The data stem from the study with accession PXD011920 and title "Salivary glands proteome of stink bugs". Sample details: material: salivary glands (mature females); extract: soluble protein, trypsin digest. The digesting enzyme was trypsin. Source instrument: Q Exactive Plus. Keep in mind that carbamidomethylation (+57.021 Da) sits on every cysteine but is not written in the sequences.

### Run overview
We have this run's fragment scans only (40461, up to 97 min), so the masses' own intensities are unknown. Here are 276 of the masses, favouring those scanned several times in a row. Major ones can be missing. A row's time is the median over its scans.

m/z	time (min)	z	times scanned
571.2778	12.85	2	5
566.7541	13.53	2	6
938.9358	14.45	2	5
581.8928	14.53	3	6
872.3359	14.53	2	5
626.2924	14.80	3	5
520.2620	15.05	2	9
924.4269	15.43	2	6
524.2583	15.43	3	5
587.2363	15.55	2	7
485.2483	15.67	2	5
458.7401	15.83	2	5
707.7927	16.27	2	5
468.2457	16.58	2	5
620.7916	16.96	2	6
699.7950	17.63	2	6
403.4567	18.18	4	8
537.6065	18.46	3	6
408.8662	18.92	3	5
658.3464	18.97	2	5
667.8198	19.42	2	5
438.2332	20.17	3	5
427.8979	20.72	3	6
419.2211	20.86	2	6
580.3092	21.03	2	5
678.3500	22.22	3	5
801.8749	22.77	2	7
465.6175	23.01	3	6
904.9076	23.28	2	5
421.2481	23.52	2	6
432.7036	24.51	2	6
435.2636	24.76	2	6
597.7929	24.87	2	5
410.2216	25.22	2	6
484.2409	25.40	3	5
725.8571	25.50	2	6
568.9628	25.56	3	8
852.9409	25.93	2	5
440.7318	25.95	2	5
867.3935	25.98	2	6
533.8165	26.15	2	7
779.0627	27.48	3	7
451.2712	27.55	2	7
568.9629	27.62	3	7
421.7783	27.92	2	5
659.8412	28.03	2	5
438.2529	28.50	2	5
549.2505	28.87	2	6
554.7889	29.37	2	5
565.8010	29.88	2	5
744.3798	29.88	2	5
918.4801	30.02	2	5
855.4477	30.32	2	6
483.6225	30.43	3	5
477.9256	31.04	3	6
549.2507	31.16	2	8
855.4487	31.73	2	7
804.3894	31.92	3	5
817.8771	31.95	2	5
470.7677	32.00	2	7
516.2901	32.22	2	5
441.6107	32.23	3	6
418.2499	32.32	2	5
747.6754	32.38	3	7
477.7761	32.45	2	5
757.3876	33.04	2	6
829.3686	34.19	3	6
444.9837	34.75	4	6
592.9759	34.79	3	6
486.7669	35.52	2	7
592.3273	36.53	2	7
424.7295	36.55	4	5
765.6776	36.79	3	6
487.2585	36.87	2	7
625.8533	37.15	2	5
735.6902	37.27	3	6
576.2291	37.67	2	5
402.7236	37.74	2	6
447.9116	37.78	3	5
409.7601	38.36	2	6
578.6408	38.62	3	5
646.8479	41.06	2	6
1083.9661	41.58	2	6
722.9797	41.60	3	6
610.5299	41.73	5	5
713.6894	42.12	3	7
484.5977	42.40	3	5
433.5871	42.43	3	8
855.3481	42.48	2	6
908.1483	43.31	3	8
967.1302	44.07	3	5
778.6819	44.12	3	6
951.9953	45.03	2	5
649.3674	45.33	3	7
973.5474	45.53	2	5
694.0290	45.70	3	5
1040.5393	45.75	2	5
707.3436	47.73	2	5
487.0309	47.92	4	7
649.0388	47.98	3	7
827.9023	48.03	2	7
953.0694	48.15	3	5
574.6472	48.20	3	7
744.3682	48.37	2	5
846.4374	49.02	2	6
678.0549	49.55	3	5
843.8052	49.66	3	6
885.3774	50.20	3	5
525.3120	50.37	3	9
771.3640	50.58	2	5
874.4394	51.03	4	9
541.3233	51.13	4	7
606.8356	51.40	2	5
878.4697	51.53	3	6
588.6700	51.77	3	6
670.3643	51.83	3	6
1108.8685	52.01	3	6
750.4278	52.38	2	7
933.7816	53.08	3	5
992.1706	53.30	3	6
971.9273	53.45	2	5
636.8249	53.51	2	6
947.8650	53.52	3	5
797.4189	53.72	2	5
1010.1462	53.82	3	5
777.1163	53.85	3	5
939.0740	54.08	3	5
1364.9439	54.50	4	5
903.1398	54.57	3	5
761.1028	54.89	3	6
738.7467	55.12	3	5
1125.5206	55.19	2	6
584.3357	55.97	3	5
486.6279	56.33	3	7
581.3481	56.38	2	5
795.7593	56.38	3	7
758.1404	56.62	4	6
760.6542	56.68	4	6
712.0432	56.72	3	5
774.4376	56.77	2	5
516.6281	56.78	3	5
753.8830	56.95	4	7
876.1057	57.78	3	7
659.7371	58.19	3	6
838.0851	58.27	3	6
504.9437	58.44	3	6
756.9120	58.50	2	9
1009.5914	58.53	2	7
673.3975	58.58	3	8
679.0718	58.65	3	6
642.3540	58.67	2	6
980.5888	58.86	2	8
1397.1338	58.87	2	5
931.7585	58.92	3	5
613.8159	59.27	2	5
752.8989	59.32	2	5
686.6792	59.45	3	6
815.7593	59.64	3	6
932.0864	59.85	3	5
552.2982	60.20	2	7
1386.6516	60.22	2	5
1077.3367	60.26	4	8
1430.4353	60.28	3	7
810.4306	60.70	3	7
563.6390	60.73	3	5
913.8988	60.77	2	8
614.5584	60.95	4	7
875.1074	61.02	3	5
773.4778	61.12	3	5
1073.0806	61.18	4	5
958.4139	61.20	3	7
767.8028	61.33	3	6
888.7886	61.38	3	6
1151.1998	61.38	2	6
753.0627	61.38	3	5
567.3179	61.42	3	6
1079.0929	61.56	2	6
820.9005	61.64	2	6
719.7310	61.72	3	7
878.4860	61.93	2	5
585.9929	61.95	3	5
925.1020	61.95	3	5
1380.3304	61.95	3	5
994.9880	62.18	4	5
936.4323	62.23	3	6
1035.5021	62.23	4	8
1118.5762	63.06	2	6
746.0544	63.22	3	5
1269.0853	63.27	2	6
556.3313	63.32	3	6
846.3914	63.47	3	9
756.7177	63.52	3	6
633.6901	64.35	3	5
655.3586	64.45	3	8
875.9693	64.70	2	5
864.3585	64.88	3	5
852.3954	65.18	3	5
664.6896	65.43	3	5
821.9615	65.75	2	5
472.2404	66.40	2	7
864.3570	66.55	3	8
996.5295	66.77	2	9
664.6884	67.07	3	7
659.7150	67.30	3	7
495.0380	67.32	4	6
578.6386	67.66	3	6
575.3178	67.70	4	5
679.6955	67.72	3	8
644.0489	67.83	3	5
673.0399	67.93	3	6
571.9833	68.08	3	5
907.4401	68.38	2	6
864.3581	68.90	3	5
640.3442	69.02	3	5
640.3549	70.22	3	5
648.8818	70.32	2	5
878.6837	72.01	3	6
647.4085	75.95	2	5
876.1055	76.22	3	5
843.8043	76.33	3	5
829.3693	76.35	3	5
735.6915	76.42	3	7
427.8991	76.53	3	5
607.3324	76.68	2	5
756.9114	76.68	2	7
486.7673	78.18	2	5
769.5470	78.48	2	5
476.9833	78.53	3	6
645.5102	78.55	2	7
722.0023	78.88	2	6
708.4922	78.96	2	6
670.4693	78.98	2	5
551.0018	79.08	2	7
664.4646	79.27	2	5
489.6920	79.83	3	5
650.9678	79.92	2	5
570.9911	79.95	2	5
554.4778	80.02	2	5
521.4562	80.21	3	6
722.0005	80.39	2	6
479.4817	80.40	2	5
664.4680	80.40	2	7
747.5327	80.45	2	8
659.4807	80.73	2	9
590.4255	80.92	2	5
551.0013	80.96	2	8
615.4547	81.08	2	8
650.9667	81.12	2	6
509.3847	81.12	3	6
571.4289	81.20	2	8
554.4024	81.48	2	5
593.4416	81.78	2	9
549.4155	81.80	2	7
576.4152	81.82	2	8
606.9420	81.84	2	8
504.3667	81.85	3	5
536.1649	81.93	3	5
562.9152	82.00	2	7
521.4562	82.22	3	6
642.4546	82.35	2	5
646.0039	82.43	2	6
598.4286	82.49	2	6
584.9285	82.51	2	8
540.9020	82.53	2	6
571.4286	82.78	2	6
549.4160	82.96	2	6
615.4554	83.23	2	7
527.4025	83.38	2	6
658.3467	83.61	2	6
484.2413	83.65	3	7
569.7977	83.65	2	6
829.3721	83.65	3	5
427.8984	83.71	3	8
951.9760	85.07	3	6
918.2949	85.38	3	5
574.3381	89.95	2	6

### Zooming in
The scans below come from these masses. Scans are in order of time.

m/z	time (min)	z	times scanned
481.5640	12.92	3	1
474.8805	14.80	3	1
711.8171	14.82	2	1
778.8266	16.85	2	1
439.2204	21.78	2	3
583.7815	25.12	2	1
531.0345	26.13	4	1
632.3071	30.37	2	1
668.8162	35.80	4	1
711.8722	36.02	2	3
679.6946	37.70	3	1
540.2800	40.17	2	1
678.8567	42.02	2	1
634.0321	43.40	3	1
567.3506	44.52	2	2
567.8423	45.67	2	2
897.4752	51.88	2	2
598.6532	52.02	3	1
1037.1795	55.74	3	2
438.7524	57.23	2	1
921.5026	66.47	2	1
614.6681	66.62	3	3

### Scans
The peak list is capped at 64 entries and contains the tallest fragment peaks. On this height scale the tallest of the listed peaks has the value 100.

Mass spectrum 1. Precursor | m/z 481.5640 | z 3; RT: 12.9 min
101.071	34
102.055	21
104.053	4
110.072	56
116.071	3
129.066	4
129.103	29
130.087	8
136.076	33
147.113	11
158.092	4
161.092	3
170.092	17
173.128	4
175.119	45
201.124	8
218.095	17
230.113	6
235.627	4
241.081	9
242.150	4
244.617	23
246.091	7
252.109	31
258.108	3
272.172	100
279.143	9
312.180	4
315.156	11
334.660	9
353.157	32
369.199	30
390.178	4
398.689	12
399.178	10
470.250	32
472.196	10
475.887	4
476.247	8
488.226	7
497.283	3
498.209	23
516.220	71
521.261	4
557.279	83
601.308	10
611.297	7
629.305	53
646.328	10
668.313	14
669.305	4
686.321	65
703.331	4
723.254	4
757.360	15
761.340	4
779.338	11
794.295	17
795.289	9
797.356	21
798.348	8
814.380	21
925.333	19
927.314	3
Top hit: HNTYLQESTGHR
Conf.: 99%
Peaks accounted for:
ion	m/z
y1 +R	175.119
y2 +H	312.180
y3 +G	369.199
y4 +T	470.250
y4²⁺	235.627
y5 +S	557.279
y5²⁺	279.143
y6 +E	686.321
y7 +Q	814.380
b2 +HN	252.109
b3 +T	353.157
b4 +Y	516.220
b5 +L	629.305
b5²⁺	315.156
b6 +Q	757.360
y1-NH3	158.092
y6-H2O	668.313
y6-H2O²⁺	334.660
y7-NH3	797.356
y7-H2O²⁺	398.689
y7-NH3²⁺	399.178
b4-H2O	498.209
b5-H2O	611.297
a4	488.226
a5	601.308
p-NH3³⁺	475.887
internal QE-CO	230.113
internal LQ	242.150
internal QE	258.108
Q immonium	101.071
E immonium	102.055
H immonium	110.072
Y immonium	136.076

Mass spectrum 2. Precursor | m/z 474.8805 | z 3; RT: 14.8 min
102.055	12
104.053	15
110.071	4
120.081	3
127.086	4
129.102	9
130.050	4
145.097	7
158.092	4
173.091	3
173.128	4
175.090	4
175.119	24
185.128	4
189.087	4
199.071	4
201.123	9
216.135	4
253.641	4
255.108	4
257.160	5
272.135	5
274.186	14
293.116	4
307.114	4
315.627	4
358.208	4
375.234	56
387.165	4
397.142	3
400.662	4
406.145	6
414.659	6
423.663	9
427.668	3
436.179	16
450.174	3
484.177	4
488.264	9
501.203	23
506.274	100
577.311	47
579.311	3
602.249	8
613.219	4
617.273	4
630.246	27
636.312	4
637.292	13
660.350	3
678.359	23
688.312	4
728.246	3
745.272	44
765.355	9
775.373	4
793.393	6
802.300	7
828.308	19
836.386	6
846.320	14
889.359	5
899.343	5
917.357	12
Top hit: DRDNEDTAMTVR
Conf.: 99%
Peaks accounted for:
ion	m/z
y1 +R	175.119
y2 +V	274.186
y3 +T	375.234
y4 +M	506.274
y4²⁺	253.641
y5 +A	577.311
y6 +T	678.359
b2 +DR	272.135
b3 +D	387.165
b4 +N	501.203
b5 +E	630.246
b5²⁺	315.627
b6 +D	745.272
b7 +T	846.320
b7²⁺	423.663
b8 +A	917.357
y1-NH3	158.092
y2-NH3	257.160
y3-NH3	358.208
y4-H2O	488.264
y6-H2O	660.350
y7-H2O	775.373
b2-NH3	255.108
b4-NH3	484.177
b5-NH3	613.219
b5-NH3²⁺	307.114
b6-NH3	728.246
b7-H2O	828.308
b7-H2O²⁺	414.659
b8-H2O	899.343
b8-H2O²⁺	450.174
a5	602.249
a8	889.359
internal TA-CO	145.097
internal TA	173.091
internal TV-CO	173.128
internal TV	201.123
E immonium	102.055
M immonium	104.053

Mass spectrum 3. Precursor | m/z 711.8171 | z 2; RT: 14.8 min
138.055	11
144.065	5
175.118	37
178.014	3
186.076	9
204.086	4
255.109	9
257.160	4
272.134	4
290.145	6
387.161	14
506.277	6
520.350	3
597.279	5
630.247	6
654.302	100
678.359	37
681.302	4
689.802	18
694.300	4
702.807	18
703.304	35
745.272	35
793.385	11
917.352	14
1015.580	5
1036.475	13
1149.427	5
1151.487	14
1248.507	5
Same neutral mass as scan 2, in a different charge state and at about the same time. The peaks in common include scan 2's b2, b3, b5, b6, b8, y1, y4 and y6.
Top hit: DRDNEDTAMTVR
Conf.: 99%
Peaks accounted for:
ion	m/z
y1 +R	175.118
y4 +MTV	506.277
y6 +TA	678.359
y7 +D	793.385
y9 +NE	1036.475
y10 +D	1151.487
y11²⁺ +R	654.302
b2 +DR	272.134
b3 +D	387.161
b5 +NE	630.247
b6 +D	745.272
b8 +TA	917.352
b11 +MTV	1248.507
y2-NH3	257.160
b2-NH3	255.109
p-H2O²⁺	702.807
p-NH3²⁺	703.304

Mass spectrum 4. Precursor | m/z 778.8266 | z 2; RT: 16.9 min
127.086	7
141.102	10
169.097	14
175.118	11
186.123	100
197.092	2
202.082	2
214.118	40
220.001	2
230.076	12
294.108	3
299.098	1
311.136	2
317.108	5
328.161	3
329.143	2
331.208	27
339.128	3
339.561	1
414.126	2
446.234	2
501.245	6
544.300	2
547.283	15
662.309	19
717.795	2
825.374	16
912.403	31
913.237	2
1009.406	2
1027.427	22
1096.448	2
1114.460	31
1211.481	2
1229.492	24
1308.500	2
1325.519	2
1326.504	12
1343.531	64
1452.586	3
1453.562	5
Top hit: NVNDSDSYDTDGVR
Conf.: 99%
Peaks accounted for:
ion	m/z
y1 +R	175.118
y3 +GV	331.208
y4 +D	446.234
y5 +T	547.283
y6 +D	662.309
y7 +Y	825.374
y8 +S	912.403
y9 +D	1027.427
y10 +S	1114.460
y11 +D	1229.492
y12 +N	1343.531
b2 +NV	214.118
b3 +N	328.161
y10-H2O	1096.448
y11-H2O	1211.481
y12-H2O	1325.519
y12-NH3	1326.504
b2-NH3	197.092
b3-NH3	311.136
a2	186.123
internal ND-CO	202.082
internal ND	230.076
internal NDS-H2O	299.098
internal NDS	317.108
internal VND	329.143

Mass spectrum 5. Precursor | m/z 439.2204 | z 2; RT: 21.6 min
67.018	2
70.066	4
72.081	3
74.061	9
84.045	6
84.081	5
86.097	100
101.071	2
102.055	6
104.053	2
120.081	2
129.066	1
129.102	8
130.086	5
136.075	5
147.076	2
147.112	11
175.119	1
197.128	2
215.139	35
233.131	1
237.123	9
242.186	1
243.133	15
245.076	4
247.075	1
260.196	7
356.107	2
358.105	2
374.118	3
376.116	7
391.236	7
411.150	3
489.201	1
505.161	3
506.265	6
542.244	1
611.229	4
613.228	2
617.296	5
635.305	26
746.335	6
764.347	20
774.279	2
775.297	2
Top hit: LEEDMLK
Conf.: 99%
Peaks accounted for:
ion	m/z
y1 +K	147.112
y2 +L	260.196
y3 +M	391.236
y4 +D	506.265
y5 +E	635.305
y6 +E	764.347
b2 +LE	243.133
y1-H2O	129.102
y1-NH3	130.086
y2-H2O	242.186
y5-H2O	617.296
y6-H2O	746.335
a2	215.139
internal ED	245.076
internal DM	247.075
internal EED-H2O	356.107
internal EDM-H2O	358.105
internal EED	374.118
internal EDM	376.116
internal EDML	489.201
internal EEDM	505.161
E-H2O immonium	84.045
K-NH3 immonium	84.081
L/I immonium	86.097
E immonium	102.055
M immonium	104.053

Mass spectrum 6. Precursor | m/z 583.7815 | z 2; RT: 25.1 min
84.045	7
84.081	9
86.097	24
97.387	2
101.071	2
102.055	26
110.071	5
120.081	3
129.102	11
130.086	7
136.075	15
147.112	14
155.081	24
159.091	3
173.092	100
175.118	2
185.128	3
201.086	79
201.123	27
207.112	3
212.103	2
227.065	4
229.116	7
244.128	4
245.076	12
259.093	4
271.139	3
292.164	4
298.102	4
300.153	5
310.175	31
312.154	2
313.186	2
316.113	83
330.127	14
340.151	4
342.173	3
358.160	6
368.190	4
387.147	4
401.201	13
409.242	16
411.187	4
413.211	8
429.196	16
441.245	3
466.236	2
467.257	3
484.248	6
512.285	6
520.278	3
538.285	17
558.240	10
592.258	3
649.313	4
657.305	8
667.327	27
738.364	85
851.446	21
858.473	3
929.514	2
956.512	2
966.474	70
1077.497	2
Top hit: AEDIAEEVYK
Conf.: 99%
Peaks accounted for:
ion	m/z
y1 +K	147.112
y2 +Y	310.175
y3 +V	409.242
y4 +E	538.285
y5 +E	667.327
y6 +A	738.364
y7 +I	851.446
y8 +D	966.474
b2 +AE	201.086
b3 +D	316.113
b4 +I	429.196
y1-H2O	129.102
y1-NH3	130.086
y2-H2O	292.164
y4-H2O	520.278
y5-H2O	649.313
y9-H2O	1077.497
b3-H2O	298.102
b4-H2O	411.187
a2	173.092
a4	401.201
internal IA	185.128
internal DI-CO	201.123
internal ED-H2O	227.065
internal DI	229.116
internal ED	245.076
internal EE	259.093
internal DIA	300.153
internal AEE	330.127
internal EDI-H2O	340.151
internal EDI	358.160
E-H2O immonium	84.045
K-NH3 immonium	84.081
L/I immonium	86.097
E immonium	102.055
Y immonium	136.075

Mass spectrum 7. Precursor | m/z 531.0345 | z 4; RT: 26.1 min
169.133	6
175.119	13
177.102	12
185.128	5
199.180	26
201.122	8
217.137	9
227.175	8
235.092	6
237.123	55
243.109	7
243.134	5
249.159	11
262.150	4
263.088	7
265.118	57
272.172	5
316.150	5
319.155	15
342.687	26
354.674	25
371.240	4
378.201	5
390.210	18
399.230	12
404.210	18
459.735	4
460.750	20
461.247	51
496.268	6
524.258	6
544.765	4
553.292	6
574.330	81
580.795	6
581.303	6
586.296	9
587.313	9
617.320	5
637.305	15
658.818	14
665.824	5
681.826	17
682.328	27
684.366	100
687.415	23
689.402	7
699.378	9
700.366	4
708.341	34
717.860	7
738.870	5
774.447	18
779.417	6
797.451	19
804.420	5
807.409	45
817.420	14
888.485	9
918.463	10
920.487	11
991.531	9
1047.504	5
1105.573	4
Top hit: RHEVDAVLSNQNSIIAQAR
Conf.: 90%
Peaks accounted for:
ion	m/z
y1 +R	175.119
b5	637.305
b5²⁺	319.155
b6 +A	708.341
b6²⁺	354.674
b7 +V	807.409
b7²⁺	404.210
b8 +L	920.487
b8²⁺	460.750
a7	779.417

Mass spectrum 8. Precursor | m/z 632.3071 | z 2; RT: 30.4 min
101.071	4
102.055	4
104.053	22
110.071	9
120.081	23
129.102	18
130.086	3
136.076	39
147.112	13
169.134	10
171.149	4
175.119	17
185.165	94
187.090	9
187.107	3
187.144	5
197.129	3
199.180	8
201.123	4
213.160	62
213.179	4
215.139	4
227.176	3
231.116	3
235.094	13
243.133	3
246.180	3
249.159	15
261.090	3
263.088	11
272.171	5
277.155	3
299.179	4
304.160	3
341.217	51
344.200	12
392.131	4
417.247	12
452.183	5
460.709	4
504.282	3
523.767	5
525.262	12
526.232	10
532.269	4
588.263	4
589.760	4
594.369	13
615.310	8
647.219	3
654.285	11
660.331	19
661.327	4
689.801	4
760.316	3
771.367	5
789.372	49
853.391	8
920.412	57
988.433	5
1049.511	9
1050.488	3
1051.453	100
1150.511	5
Top hit: LVMMEQDLER
Conf.: 99%
Peaks accounted for:
ion	m/z
y1 +R	175.119
y2 +E	304.160
y3 +L	417.247
y4 +D	532.269
y5 +Q	660.331
y6 +E	789.372
y7 +M	920.412
y7²⁺	460.709
y8 +M	1051.453
y8²⁺	526.232
y9 +V	1150.511
b2 +LV	213.160
b3 +M	344.200
y6-H2O	771.367
a2	185.165
internal LE-CO	215.139
internal VM	231.116
internal MM-CO	235.094
internal LE	243.133
internal ME	261.090
internal MM	263.088
internal MME	392.131
Q immonium	101.071
E immonium	102.055
M immonium	104.053

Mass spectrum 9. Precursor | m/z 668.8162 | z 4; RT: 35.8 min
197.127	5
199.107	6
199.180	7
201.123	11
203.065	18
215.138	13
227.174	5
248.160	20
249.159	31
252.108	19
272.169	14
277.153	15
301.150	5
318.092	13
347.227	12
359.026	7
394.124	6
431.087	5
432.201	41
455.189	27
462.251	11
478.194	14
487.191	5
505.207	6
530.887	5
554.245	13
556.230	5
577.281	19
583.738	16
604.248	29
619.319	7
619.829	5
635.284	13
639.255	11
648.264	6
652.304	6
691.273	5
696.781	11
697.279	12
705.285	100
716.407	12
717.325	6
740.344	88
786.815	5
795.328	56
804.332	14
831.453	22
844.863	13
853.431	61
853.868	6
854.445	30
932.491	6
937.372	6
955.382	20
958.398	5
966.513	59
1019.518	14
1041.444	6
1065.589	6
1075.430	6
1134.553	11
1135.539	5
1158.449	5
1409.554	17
Top hit: NHCAAHYTPNAGDPTVLLYDDVTK
Conf.: 99%
Peaks accounted for:
ion	m/z
y2 +TK	248.160
y3 +V	347.227
y4 +D	462.251
y5 +D	577.281
y6 +Y	740.344
y7 +L	853.431
y8 +L	966.513
y9 +V	1065.589
b2 +NH	252.108
b6	691.273
b8 +YT	955.382
b8²⁺	478.194
b10²⁺ +PN	583.738
b13 +AGD	1409.554
b13²⁺	705.285
b15²⁺ +PT	804.332
b16²⁺ +V	853.868
b3-H2O	394.124
b8-H2O	937.372
b12-NH3²⁺	639.255
b13-NH3²⁺	696.781
b15-H2O²⁺	795.328
b16-H2O²⁺	844.863
internal TP	199.107
internal LL-CO	199.180
internal TV	201.123
internal LL	227.174
internal LY-CO	249.159
internal LY	277.153
internal PNAGD	455.189
b13-NH3²⁺ iso1	697.279

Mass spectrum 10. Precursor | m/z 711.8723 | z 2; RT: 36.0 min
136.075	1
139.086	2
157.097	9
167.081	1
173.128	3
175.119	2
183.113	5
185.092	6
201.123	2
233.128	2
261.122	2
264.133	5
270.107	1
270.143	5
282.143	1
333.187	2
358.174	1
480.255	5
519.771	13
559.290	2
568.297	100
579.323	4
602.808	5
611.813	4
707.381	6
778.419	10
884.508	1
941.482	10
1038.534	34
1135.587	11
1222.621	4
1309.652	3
Top hit: ISSPPYAQVFASR
Conf.: 99%
Peaks accounted for:
ion	m/z
y1 +R	175.119
y3 +AS	333.187
y4 +F	480.255
y5 +V	579.323
y6 +Q	707.381
y7 +A	778.419
y8 +Y	941.482
y9 +P	1038.534
y9²⁺	519.771
y10 +P	1135.587
y10²⁺	568.297
y11 +S	1222.621
y11²⁺	611.813
y12 +S	1309.652
b2 +IS	201.123
y10-H2O²⁺	559.290
y11-H2O²⁺	602.808
b2-H2O	183.113
b3-H2O	270.143
a2	173.128
internal SP-CO	157.097
internal SP-H2O	167.081
internal SP	185.092
internal PY-CO	233.128
internal PY	261.122
internal SPP-H2O	264.133
internal SPP	282.143
internal PPY	358.174
Y immonium	136.075

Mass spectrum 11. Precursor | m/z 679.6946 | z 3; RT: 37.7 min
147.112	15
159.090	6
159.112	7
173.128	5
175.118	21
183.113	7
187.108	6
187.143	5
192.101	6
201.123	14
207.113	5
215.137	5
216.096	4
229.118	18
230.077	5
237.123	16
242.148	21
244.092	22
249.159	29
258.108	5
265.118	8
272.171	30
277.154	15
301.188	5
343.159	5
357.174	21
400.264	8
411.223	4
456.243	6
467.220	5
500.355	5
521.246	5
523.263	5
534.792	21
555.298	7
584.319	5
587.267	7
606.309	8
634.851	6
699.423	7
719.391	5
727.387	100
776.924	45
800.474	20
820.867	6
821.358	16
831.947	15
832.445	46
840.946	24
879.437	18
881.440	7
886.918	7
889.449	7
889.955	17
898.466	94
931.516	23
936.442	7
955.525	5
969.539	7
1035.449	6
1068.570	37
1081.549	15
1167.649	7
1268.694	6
Top hit: GAIDQVGQTVHMTWLKPR
Conf.: 99%
Peaks accounted for:
ion	m/z
y1 +R	175.118
y2 +P	272.171
y3 +K	400.264
y5 +WL	699.423
y6 +T	800.474
y7 +M	931.516
y8 +H	1068.570
y8²⁺	534.792
y9 +V	1167.649
y9²⁺	584.319
y10 +T	1268.694
y10²⁺	634.851
y12²⁺ +GQ	727.387
y13²⁺ +V	776.924
y14²⁺ +Q	840.946
y15²⁺ +D	898.466
b3 +GAI	242.148
b4 +D	357.174
y14-H2O²⁺	831.947
y14-NH3²⁺	832.445
y15-H2O²⁺	889.449
y15-NH3²⁺	889.955
b5-H2O	467.220
internal TV-CO	173.128
internal TV-H2O	183.113
internal TV	201.123
internal DQ-CO	216.096
internal ID	229.118
internal DQ	244.092
internal DQV	343.159
internal IDQV	456.243
W immonium	159.090

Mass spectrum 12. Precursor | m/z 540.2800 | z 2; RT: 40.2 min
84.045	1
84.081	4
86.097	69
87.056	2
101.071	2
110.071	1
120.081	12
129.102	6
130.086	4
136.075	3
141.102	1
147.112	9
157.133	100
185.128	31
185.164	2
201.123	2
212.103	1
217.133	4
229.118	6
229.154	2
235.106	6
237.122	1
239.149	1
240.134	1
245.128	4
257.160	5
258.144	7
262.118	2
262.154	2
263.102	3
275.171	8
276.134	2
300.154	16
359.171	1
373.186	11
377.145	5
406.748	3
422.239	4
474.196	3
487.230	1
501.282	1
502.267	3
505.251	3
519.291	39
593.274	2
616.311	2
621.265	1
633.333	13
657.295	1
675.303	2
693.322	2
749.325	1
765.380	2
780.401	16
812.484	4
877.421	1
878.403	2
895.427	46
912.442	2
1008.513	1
Top hit: ALDFNPFQK
Conf.: 99%
Peaks accounted for:
ion	m/z
y1 +K	147.112
y2 +Q	275.171
y3 +F	422.239
y4 +P	519.291
y5 +N	633.333
y6 +F	780.401
y7 +D	895.427
y8 +L	1008.513
b2 +AL	185.128
b3 +D	300.154
y1-H2O	129.102
y1-NH3	130.086
y2-H2O	257.160
y2-NH3	258.144
y4-H2O	501.282
y4-NH3	502.267
y5-NH3	616.311
y7-H2O	877.421
y7-NH3	878.403
a2	157.133
internal LD-CO	201.123
internal NP	212.103
internal PF-CO	217.133
internal LD	229.118
internal DF-CO	235.106
internal PF	245.128
internal FN	262.118
internal DF	263.102
internal FQ	276.134
internal FNP	359.171
internal PFQ	373.186
internal DFN	377.145
internal DFNP	474.196
internal NPFQ	487.230
Q-NH3 immonium	84.045
K-NH3 immonium	84.081
L/I immonium	86.097
N immonium	87.056
Q immonium	101.071
F immonium	120.081

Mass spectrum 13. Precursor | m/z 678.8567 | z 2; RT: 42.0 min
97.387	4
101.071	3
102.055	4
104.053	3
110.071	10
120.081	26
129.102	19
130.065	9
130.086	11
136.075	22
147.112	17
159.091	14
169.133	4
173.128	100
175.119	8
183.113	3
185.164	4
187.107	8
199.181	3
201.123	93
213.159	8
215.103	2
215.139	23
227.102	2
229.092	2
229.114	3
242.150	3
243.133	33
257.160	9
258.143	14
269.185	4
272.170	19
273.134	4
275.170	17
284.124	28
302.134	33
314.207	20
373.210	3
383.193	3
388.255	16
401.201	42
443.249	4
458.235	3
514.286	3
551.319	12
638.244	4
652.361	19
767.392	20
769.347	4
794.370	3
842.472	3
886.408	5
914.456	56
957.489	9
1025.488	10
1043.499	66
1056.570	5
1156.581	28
Top hit: SLIEFDTYIQK
Conf.: 99%
Peaks accounted for:
ion	m/z
y1 +K	147.112
y2 +Q	275.170
y3 +I	388.255
y4 +Y	551.319
y5 +T	652.361
y6 +D	767.392
y7 +F	914.456
y8 +E	1043.499
y9 +I	1156.581
b2 +SL	201.123
b3 +I	314.207
b4 +E	443.249
y1-H2O	129.102
y1-NH3	130.086
y2-H2O	257.160
y2-NH3	258.143
y8-H2O	1025.488
b2-H2O	183.113
a2	173.128
internal IE-CO	215.139
internal IQ	242.150
internal IE	243.133
Q immonium	101.071
E immonium	102.055
F immonium	120.081
Y immonium	136.075

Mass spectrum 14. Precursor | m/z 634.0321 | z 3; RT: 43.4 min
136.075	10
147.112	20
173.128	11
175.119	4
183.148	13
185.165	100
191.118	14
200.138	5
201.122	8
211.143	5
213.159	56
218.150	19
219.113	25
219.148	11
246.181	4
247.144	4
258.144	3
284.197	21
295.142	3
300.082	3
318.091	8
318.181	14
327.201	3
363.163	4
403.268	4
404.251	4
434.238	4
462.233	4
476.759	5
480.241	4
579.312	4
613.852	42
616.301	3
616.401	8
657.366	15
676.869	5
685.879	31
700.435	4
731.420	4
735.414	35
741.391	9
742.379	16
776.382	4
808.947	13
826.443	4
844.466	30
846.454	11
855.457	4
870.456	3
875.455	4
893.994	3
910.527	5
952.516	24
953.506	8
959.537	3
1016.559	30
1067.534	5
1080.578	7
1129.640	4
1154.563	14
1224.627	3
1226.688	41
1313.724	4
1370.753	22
Top hit: IVAFVGSPIGLDDKELVK
Conf.: 99%
Peaks accounted for:
ion	m/z
y1 +K	147.112
y2 +V	246.181
y5 +KEL	616.401
y6 +D	731.420
y7 +D	846.454
y8 +L	959.537
y9 +G	1016.559
y10 +I	1129.640
y11 +P	1226.688
y11²⁺	613.852
y12 +S	1313.724
y12²⁺	657.366
y13 +G	1370.753
y13²⁺	685.879
y14²⁺ +V	735.414
y15²⁺ +F	808.947
y16²⁺ +A	844.466
y17²⁺ +V	893.994
b2 +IV	213.159
b3 +A	284.197
y13-H2O²⁺	676.869
a2	185.165
internal PI-CO	183.148
internal AF-CO	191.118
internal PI	211.143
internal AF	219.113
internal FV-CO	219.148
internal FV	247.144
internal KE	258.144
internal VAF	318.181

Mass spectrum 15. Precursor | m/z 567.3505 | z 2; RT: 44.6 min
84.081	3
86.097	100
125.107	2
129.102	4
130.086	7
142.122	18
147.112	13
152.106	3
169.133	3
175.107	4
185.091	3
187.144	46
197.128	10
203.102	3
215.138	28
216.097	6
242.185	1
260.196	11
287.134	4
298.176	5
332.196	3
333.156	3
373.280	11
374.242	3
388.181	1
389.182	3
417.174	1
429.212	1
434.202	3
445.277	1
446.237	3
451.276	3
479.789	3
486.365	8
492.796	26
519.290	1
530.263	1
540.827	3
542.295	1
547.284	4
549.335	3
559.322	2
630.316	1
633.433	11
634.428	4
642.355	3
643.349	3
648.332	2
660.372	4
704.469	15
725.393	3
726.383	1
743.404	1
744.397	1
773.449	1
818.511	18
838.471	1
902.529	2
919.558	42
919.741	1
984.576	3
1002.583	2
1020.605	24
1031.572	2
Top hit: ITTNAFLILK
Conf.: 99%
Peaks accounted for:
ion	m/z
y1 +K	147.112
y2 +L	260.196
y3 +I	373.280
y4 +L	486.365
y5 +F	633.433
y6 +A	704.469
y7 +N	818.511
y8 +T	919.558
y9 +T	1020.605
b2 +IT	215.138
b6	648.332
y1-H2O	129.102
y1-NH3	130.086
y2-H2O	242.185
y8-NH3	902.529
y8-H2O²⁺	451.276
b2-H2O	197.128
b3-H2O	298.176
b7-H2O	743.404
b7-NH3	744.397
a2	187.144
internal TT-CO	175.107
internal TT-H2O	185.091
internal TT	203.102
internal TN	216.097
internal TNA	287.134
internal AFL	332.196
internal NAF	333.156
internal FLI	374.242
internal TTNA	388.181
internal TNAF	434.202
internal AFLI	445.277
internal NAFL	446.237
K-NH3 immonium	84.081
L/I immonium	86.097

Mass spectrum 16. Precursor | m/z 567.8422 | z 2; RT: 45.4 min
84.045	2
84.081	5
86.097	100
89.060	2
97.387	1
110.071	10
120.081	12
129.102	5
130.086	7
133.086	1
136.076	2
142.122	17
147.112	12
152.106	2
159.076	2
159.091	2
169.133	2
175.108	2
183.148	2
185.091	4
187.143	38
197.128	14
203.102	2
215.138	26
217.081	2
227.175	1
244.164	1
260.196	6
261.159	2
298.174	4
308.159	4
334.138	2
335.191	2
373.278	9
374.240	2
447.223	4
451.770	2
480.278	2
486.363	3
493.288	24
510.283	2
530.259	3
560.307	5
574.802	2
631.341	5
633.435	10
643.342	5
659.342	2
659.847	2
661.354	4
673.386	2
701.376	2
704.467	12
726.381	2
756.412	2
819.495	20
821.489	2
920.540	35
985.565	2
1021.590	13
Against scan 15, the neutral mass is about 0.98 Da heavier. Shared peaks include scan 15's b2, y1, y2, y3, y4, y5 and y6. Shifted by that mass: scan 15's y7 to 819.495, y8 to 920.540, y9 to 1021.590.
Top hit: ITTN(deam)AFLILK
Conf.: 99%
Peaks accounted for:
ion	m/z
y1 +K	147.112
y2 +L	260.196
y3 +I	373.278
y4 +L	486.363
y5 +F	633.435
y6 +A	704.467
y7 +N(deam)	819.495
y8 +T	920.540
y9 +T	1021.590
b2 +IT	215.138
y1-H2O	129.102
y1-NH3	130.086
y8-H2O²⁺	451.770
b2-H2O	197.128
b3-H2O	298.174
a2	187.143
internal TT-CO	175.108
internal TT-H2O	185.091
internal TT	203.102
internal TN(deam)	217.081
internal LI	227.175
internal FL	261.159
internal N(deam)AF	334.138
internal FLI	374.240
internal N(deam)AFL	447.223
K-NH3 immonium	84.081
L/I immonium	86.097
F immonium	120.081

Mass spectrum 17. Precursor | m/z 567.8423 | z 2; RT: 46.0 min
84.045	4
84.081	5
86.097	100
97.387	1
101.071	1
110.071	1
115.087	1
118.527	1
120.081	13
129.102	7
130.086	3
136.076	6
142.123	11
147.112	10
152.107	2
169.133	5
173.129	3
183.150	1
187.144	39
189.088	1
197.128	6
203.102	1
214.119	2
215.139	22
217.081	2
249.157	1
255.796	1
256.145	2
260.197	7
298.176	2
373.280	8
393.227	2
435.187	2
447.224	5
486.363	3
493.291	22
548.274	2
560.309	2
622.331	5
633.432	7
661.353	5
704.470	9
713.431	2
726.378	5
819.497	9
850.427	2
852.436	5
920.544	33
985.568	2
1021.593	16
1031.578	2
The same precursor as scan 16. Shared peaks include scan 16's y2, y3, y4, y5, y6, y7, y8 and y9.
Top hit: ITTN(deam)AFLILK
Conf.: 99%
Peaks accounted for:
ion	m/z
y1 +K	147.112
y2 +L	260.197
y3 +I	373.280
y4 +L	486.363
y5 +F	633.432
y6 +A	704.470
y7 +N(deam)	819.497
y8 +T	920.544
y9 +T	1021.593
b2 +IT	215.139
y1-H2O	129.102
y1-NH3	130.086
b2-H2O	197.128
b3-H2O	298.176
a2	187.144
internal TN(deam)-CO	189.088
internal TT	203.102
internal TN(deam)	217.081
internal TN(deam)AF	435.187
internal N(deam)AFL	447.224
K-NH3 immonium	84.081
L/I immonium	86.097
F immonium	120.081

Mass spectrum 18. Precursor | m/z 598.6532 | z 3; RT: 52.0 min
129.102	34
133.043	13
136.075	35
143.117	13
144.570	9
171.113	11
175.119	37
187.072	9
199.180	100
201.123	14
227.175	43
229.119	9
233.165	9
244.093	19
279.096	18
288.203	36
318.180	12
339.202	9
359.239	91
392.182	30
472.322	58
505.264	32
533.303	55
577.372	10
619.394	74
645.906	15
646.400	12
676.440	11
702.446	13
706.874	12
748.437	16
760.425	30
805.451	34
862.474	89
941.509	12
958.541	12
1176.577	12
Top hit: LIYDLADQGGEFLALR
Conf.: 99%
Peaks accounted for:
ion	m/z
y1 +R	175.119
y2 +L	288.203
y3 +A	359.239
y4 +L	472.322
y5 +F	619.394
y6 +E	748.437
y7 +G	805.451
y8 +G	862.474
b2 +LI	227.175
b4 +YD	505.264
a2	199.180
internal AD	187.072
internal DL-CO	201.123
internal DL	229.119
internal DQ	244.093
internal YD	279.096
internal IYD	392.182
Y immonium	136.075

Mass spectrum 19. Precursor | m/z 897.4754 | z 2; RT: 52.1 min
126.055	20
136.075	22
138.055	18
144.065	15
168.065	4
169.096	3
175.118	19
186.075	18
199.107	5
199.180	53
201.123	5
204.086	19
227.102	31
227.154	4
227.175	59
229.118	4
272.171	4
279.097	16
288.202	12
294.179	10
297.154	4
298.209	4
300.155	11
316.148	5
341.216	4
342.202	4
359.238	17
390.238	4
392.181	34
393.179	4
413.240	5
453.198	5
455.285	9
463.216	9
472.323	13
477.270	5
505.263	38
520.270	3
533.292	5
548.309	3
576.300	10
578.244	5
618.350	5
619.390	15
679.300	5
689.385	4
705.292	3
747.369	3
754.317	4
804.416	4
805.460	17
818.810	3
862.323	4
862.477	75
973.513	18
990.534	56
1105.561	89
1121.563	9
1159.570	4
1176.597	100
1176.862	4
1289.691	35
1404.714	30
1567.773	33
The same neutral mass as scan 18, in a different charge state and at about the same time. The peaks in common include scan 18's b4, y1, y2, y3, y4, y5, y7 and y8.
Top hit: LIYDLADQGGEFLALR
Conf.: 99%
Peaks accounted for:
ion	m/z
y1 +R	175.118
y2 +L	288.202
y3 +A	359.238
y4 +L	472.323
y5 +F	619.390
y7 +GE	805.460
y8 +G	862.477
y9 +Q	990.534
y10 +D	1105.561
y11 +A	1176.597
y12 +L	1289.691
y13 +D	1404.714
y14 +Y	1567.773
b2 +LI	227.175
b3 +Y	390.238
b4 +D	505.263
b5 +L	618.350
b6 +A	689.385
b7 +D	804.416
y9-NH3	973.513
y11-NH3	1159.570
a2	199.180
a4	477.270
internal DL-CO	201.123
internal DL	229.118
internal YD	279.097
internal LAL	298.209
internal DLA	300.155
internal IYD	392.181
internal YDLA	463.216
Y immonium	136.075

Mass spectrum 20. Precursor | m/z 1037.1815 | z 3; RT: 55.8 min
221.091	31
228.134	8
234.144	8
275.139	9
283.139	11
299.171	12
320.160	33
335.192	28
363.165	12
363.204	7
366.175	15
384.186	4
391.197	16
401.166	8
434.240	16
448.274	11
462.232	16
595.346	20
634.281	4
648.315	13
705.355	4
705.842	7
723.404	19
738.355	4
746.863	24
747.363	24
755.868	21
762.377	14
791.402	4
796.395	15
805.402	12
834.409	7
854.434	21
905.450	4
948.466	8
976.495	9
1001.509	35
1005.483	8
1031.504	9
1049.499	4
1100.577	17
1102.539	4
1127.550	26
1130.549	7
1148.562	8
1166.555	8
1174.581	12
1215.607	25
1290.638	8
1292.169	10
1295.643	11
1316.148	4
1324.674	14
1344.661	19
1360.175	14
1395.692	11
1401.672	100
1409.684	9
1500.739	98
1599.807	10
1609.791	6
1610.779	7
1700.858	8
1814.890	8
Top hit: YGVAAGDKPGPNPANTVVGEDVFMQFITSK
Conf.: 99%
Peaks accounted for:
ion	m/z
y2 +SK	234.144
y3 +T	335.192
y4 +I	448.274
y5 +F	595.346
y6 +Q	723.404
y7 +M	854.434
y8 +F	1001.509
y9 +V	1100.577
y10 +D	1215.607
y11 +E	1344.661
y12 +G	1401.672
y13 +V	1500.739
y14 +V	1599.807
y15 +T	1700.858
y16 +N	1814.890
y22²⁺	1174.581
y26²⁺	1360.175
y27²⁺ +A	1395.692
b2 +YG	221.091
b3 +V	320.160
b4 +A	391.197
b5 +A	462.232
b7 +GD	634.281
b8 +K	762.377
b12	1127.550
b14 +PA	1295.643
b14²⁺	648.315
b15 +N	1409.684
b16²⁺ +T	755.868
b17 +V	1609.791
b17²⁺	805.402
b21²⁺	1005.483
y14-H2O²⁺	791.402
y25-NH3²⁺	1316.148
b16-H2O²⁺	746.863
b16-NH3²⁺	747.363
b17-H2O²⁺	796.395
a4	363.204
a5	434.240
p-NH3³⁺	1031.504
internal GVA	228.134
internal NPA	283.139
internal GVAA	299.171
internal PGPN	366.175
internal PANT	384.186
internal VGED	401.166

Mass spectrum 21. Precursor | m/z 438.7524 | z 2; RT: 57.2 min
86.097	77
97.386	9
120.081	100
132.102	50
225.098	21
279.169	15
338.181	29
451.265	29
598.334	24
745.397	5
Top hit: SHLLFFL
Conf.: 99%
Peaks accounted for:
ion	m/z
y1 +L	132.102
y2 +F	279.169
b2 +SH	225.098
b3 +L	338.181
b4 +L	451.265
b5 +F	598.334
b6 +F	745.397
L/I immonium	86.097
F immonium	120.081

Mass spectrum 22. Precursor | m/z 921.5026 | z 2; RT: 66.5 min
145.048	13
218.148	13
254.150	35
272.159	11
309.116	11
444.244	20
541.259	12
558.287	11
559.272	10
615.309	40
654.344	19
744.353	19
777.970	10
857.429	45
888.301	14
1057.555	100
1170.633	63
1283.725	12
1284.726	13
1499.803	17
Top hit: ASIADTLISLIEGNPEAK
Conf.: 90%
Peaks accounted for:
ion	m/z
y2 +AK	218.148
y4 +PE	444.244
y5 +N	558.287
y6 +G	615.309
y7 +E	744.353
y8 +I	857.429
y10 +SL	1057.555
y11 +I	1170.633
y12 +L	1283.725
y14 +DT	1499.803
b3 +ASI	272.159
b6 +ADT	559.272
b13	1284.726
b3-H2O	254.150
b6-H2O	541.259
b7-H2O	654.344

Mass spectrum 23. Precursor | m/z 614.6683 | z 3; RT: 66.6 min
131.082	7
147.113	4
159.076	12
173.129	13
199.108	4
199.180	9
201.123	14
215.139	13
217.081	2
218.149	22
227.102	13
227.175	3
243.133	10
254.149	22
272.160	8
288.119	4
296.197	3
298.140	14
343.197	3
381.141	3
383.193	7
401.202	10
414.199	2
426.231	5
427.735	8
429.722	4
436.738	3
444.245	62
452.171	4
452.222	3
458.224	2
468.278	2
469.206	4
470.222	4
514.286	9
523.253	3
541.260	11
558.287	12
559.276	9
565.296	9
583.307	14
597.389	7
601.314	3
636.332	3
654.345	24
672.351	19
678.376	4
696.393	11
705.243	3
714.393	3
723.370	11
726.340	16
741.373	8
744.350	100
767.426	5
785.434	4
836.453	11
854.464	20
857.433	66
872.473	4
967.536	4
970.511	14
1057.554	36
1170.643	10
Same neutral mass as scan 22, in a different charge state and at about the same time. Shared peaks include scan 22's b6, y2, y4, y5, y7, y8, y10 and y11.
Top hit: ASIADTLISLIEGNPEAK
Conf.: 99%
Peaks accounted for:
ion	m/z
y1 +K	147.113
y2 +A	218.149
y4 +PE	444.245
y5 +N	558.287
y7 +EG	744.350
y8 +I	857.433
y9 +L	970.511
y10 +S	1057.554
y11 +I	1170.643
b2 +AS	159.076
b3 +I	272.160
b4 +A	343.197
b5 +D	458.224
b6 +T	559.276
b7 +L	672.351
b8 +I	785.434
b9 +S	872.473
y2-NH3	201.123
y4-H2O	426.231
y7-H2O	726.340
b3-H2O	254.149
b6-H2O	541.260
b7-H2O	654.345
b8-H2O	767.426
b9-H2O	854.464
b10-H2O	967.536
a2	131.082
internal PE-CO	199.108
internal LI-CO	199.180
internal TL	215.139
internal DT	217.081
internal PE	227.102
internal LI	227.175
internal IE	243.133
internal ADT	288.119
internal PEA	298.140
internal IADT	401.202
internal IEGN	414.199

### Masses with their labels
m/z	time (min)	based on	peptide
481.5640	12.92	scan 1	HNTYLQESTGHR
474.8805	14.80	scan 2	DRDNEDTAMTVR
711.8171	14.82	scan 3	DRDNEDTAMTVR
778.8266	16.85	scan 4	NVNDSDSYDTDGVR
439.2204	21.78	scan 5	LEEDMLK
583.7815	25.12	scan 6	AEDIAEEVYK
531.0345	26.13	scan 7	RHEVDAVLSNQNSIIAQAR
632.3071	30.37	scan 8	LVMMEQDLER
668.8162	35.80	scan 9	NHCAAHYTPNAGDPTVLLYDDVTK
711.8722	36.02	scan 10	ISSPPYAQVFASR
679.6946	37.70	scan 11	GAIDQVGQTVHMTWLKPR
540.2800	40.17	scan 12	ALDFNPFQK
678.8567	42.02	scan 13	SLIEFDTYIQK
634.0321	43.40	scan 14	IVAFVGSPIGLDDKELVK
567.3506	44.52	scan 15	ITTNAFLILK
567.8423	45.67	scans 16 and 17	ITTN(deam)AFLILK
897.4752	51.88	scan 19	LIYDLADQGGEFLALR
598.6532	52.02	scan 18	LIYDLADQGGEFLALR
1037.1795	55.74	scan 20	YGVAAGDKPGPNPANTVVGEDVFMQFITSK
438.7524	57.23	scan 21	SHLLFFL
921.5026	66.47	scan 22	ASIADTLISLIEGNPEAK
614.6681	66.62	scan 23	ASIADTLISLIEGNPEAK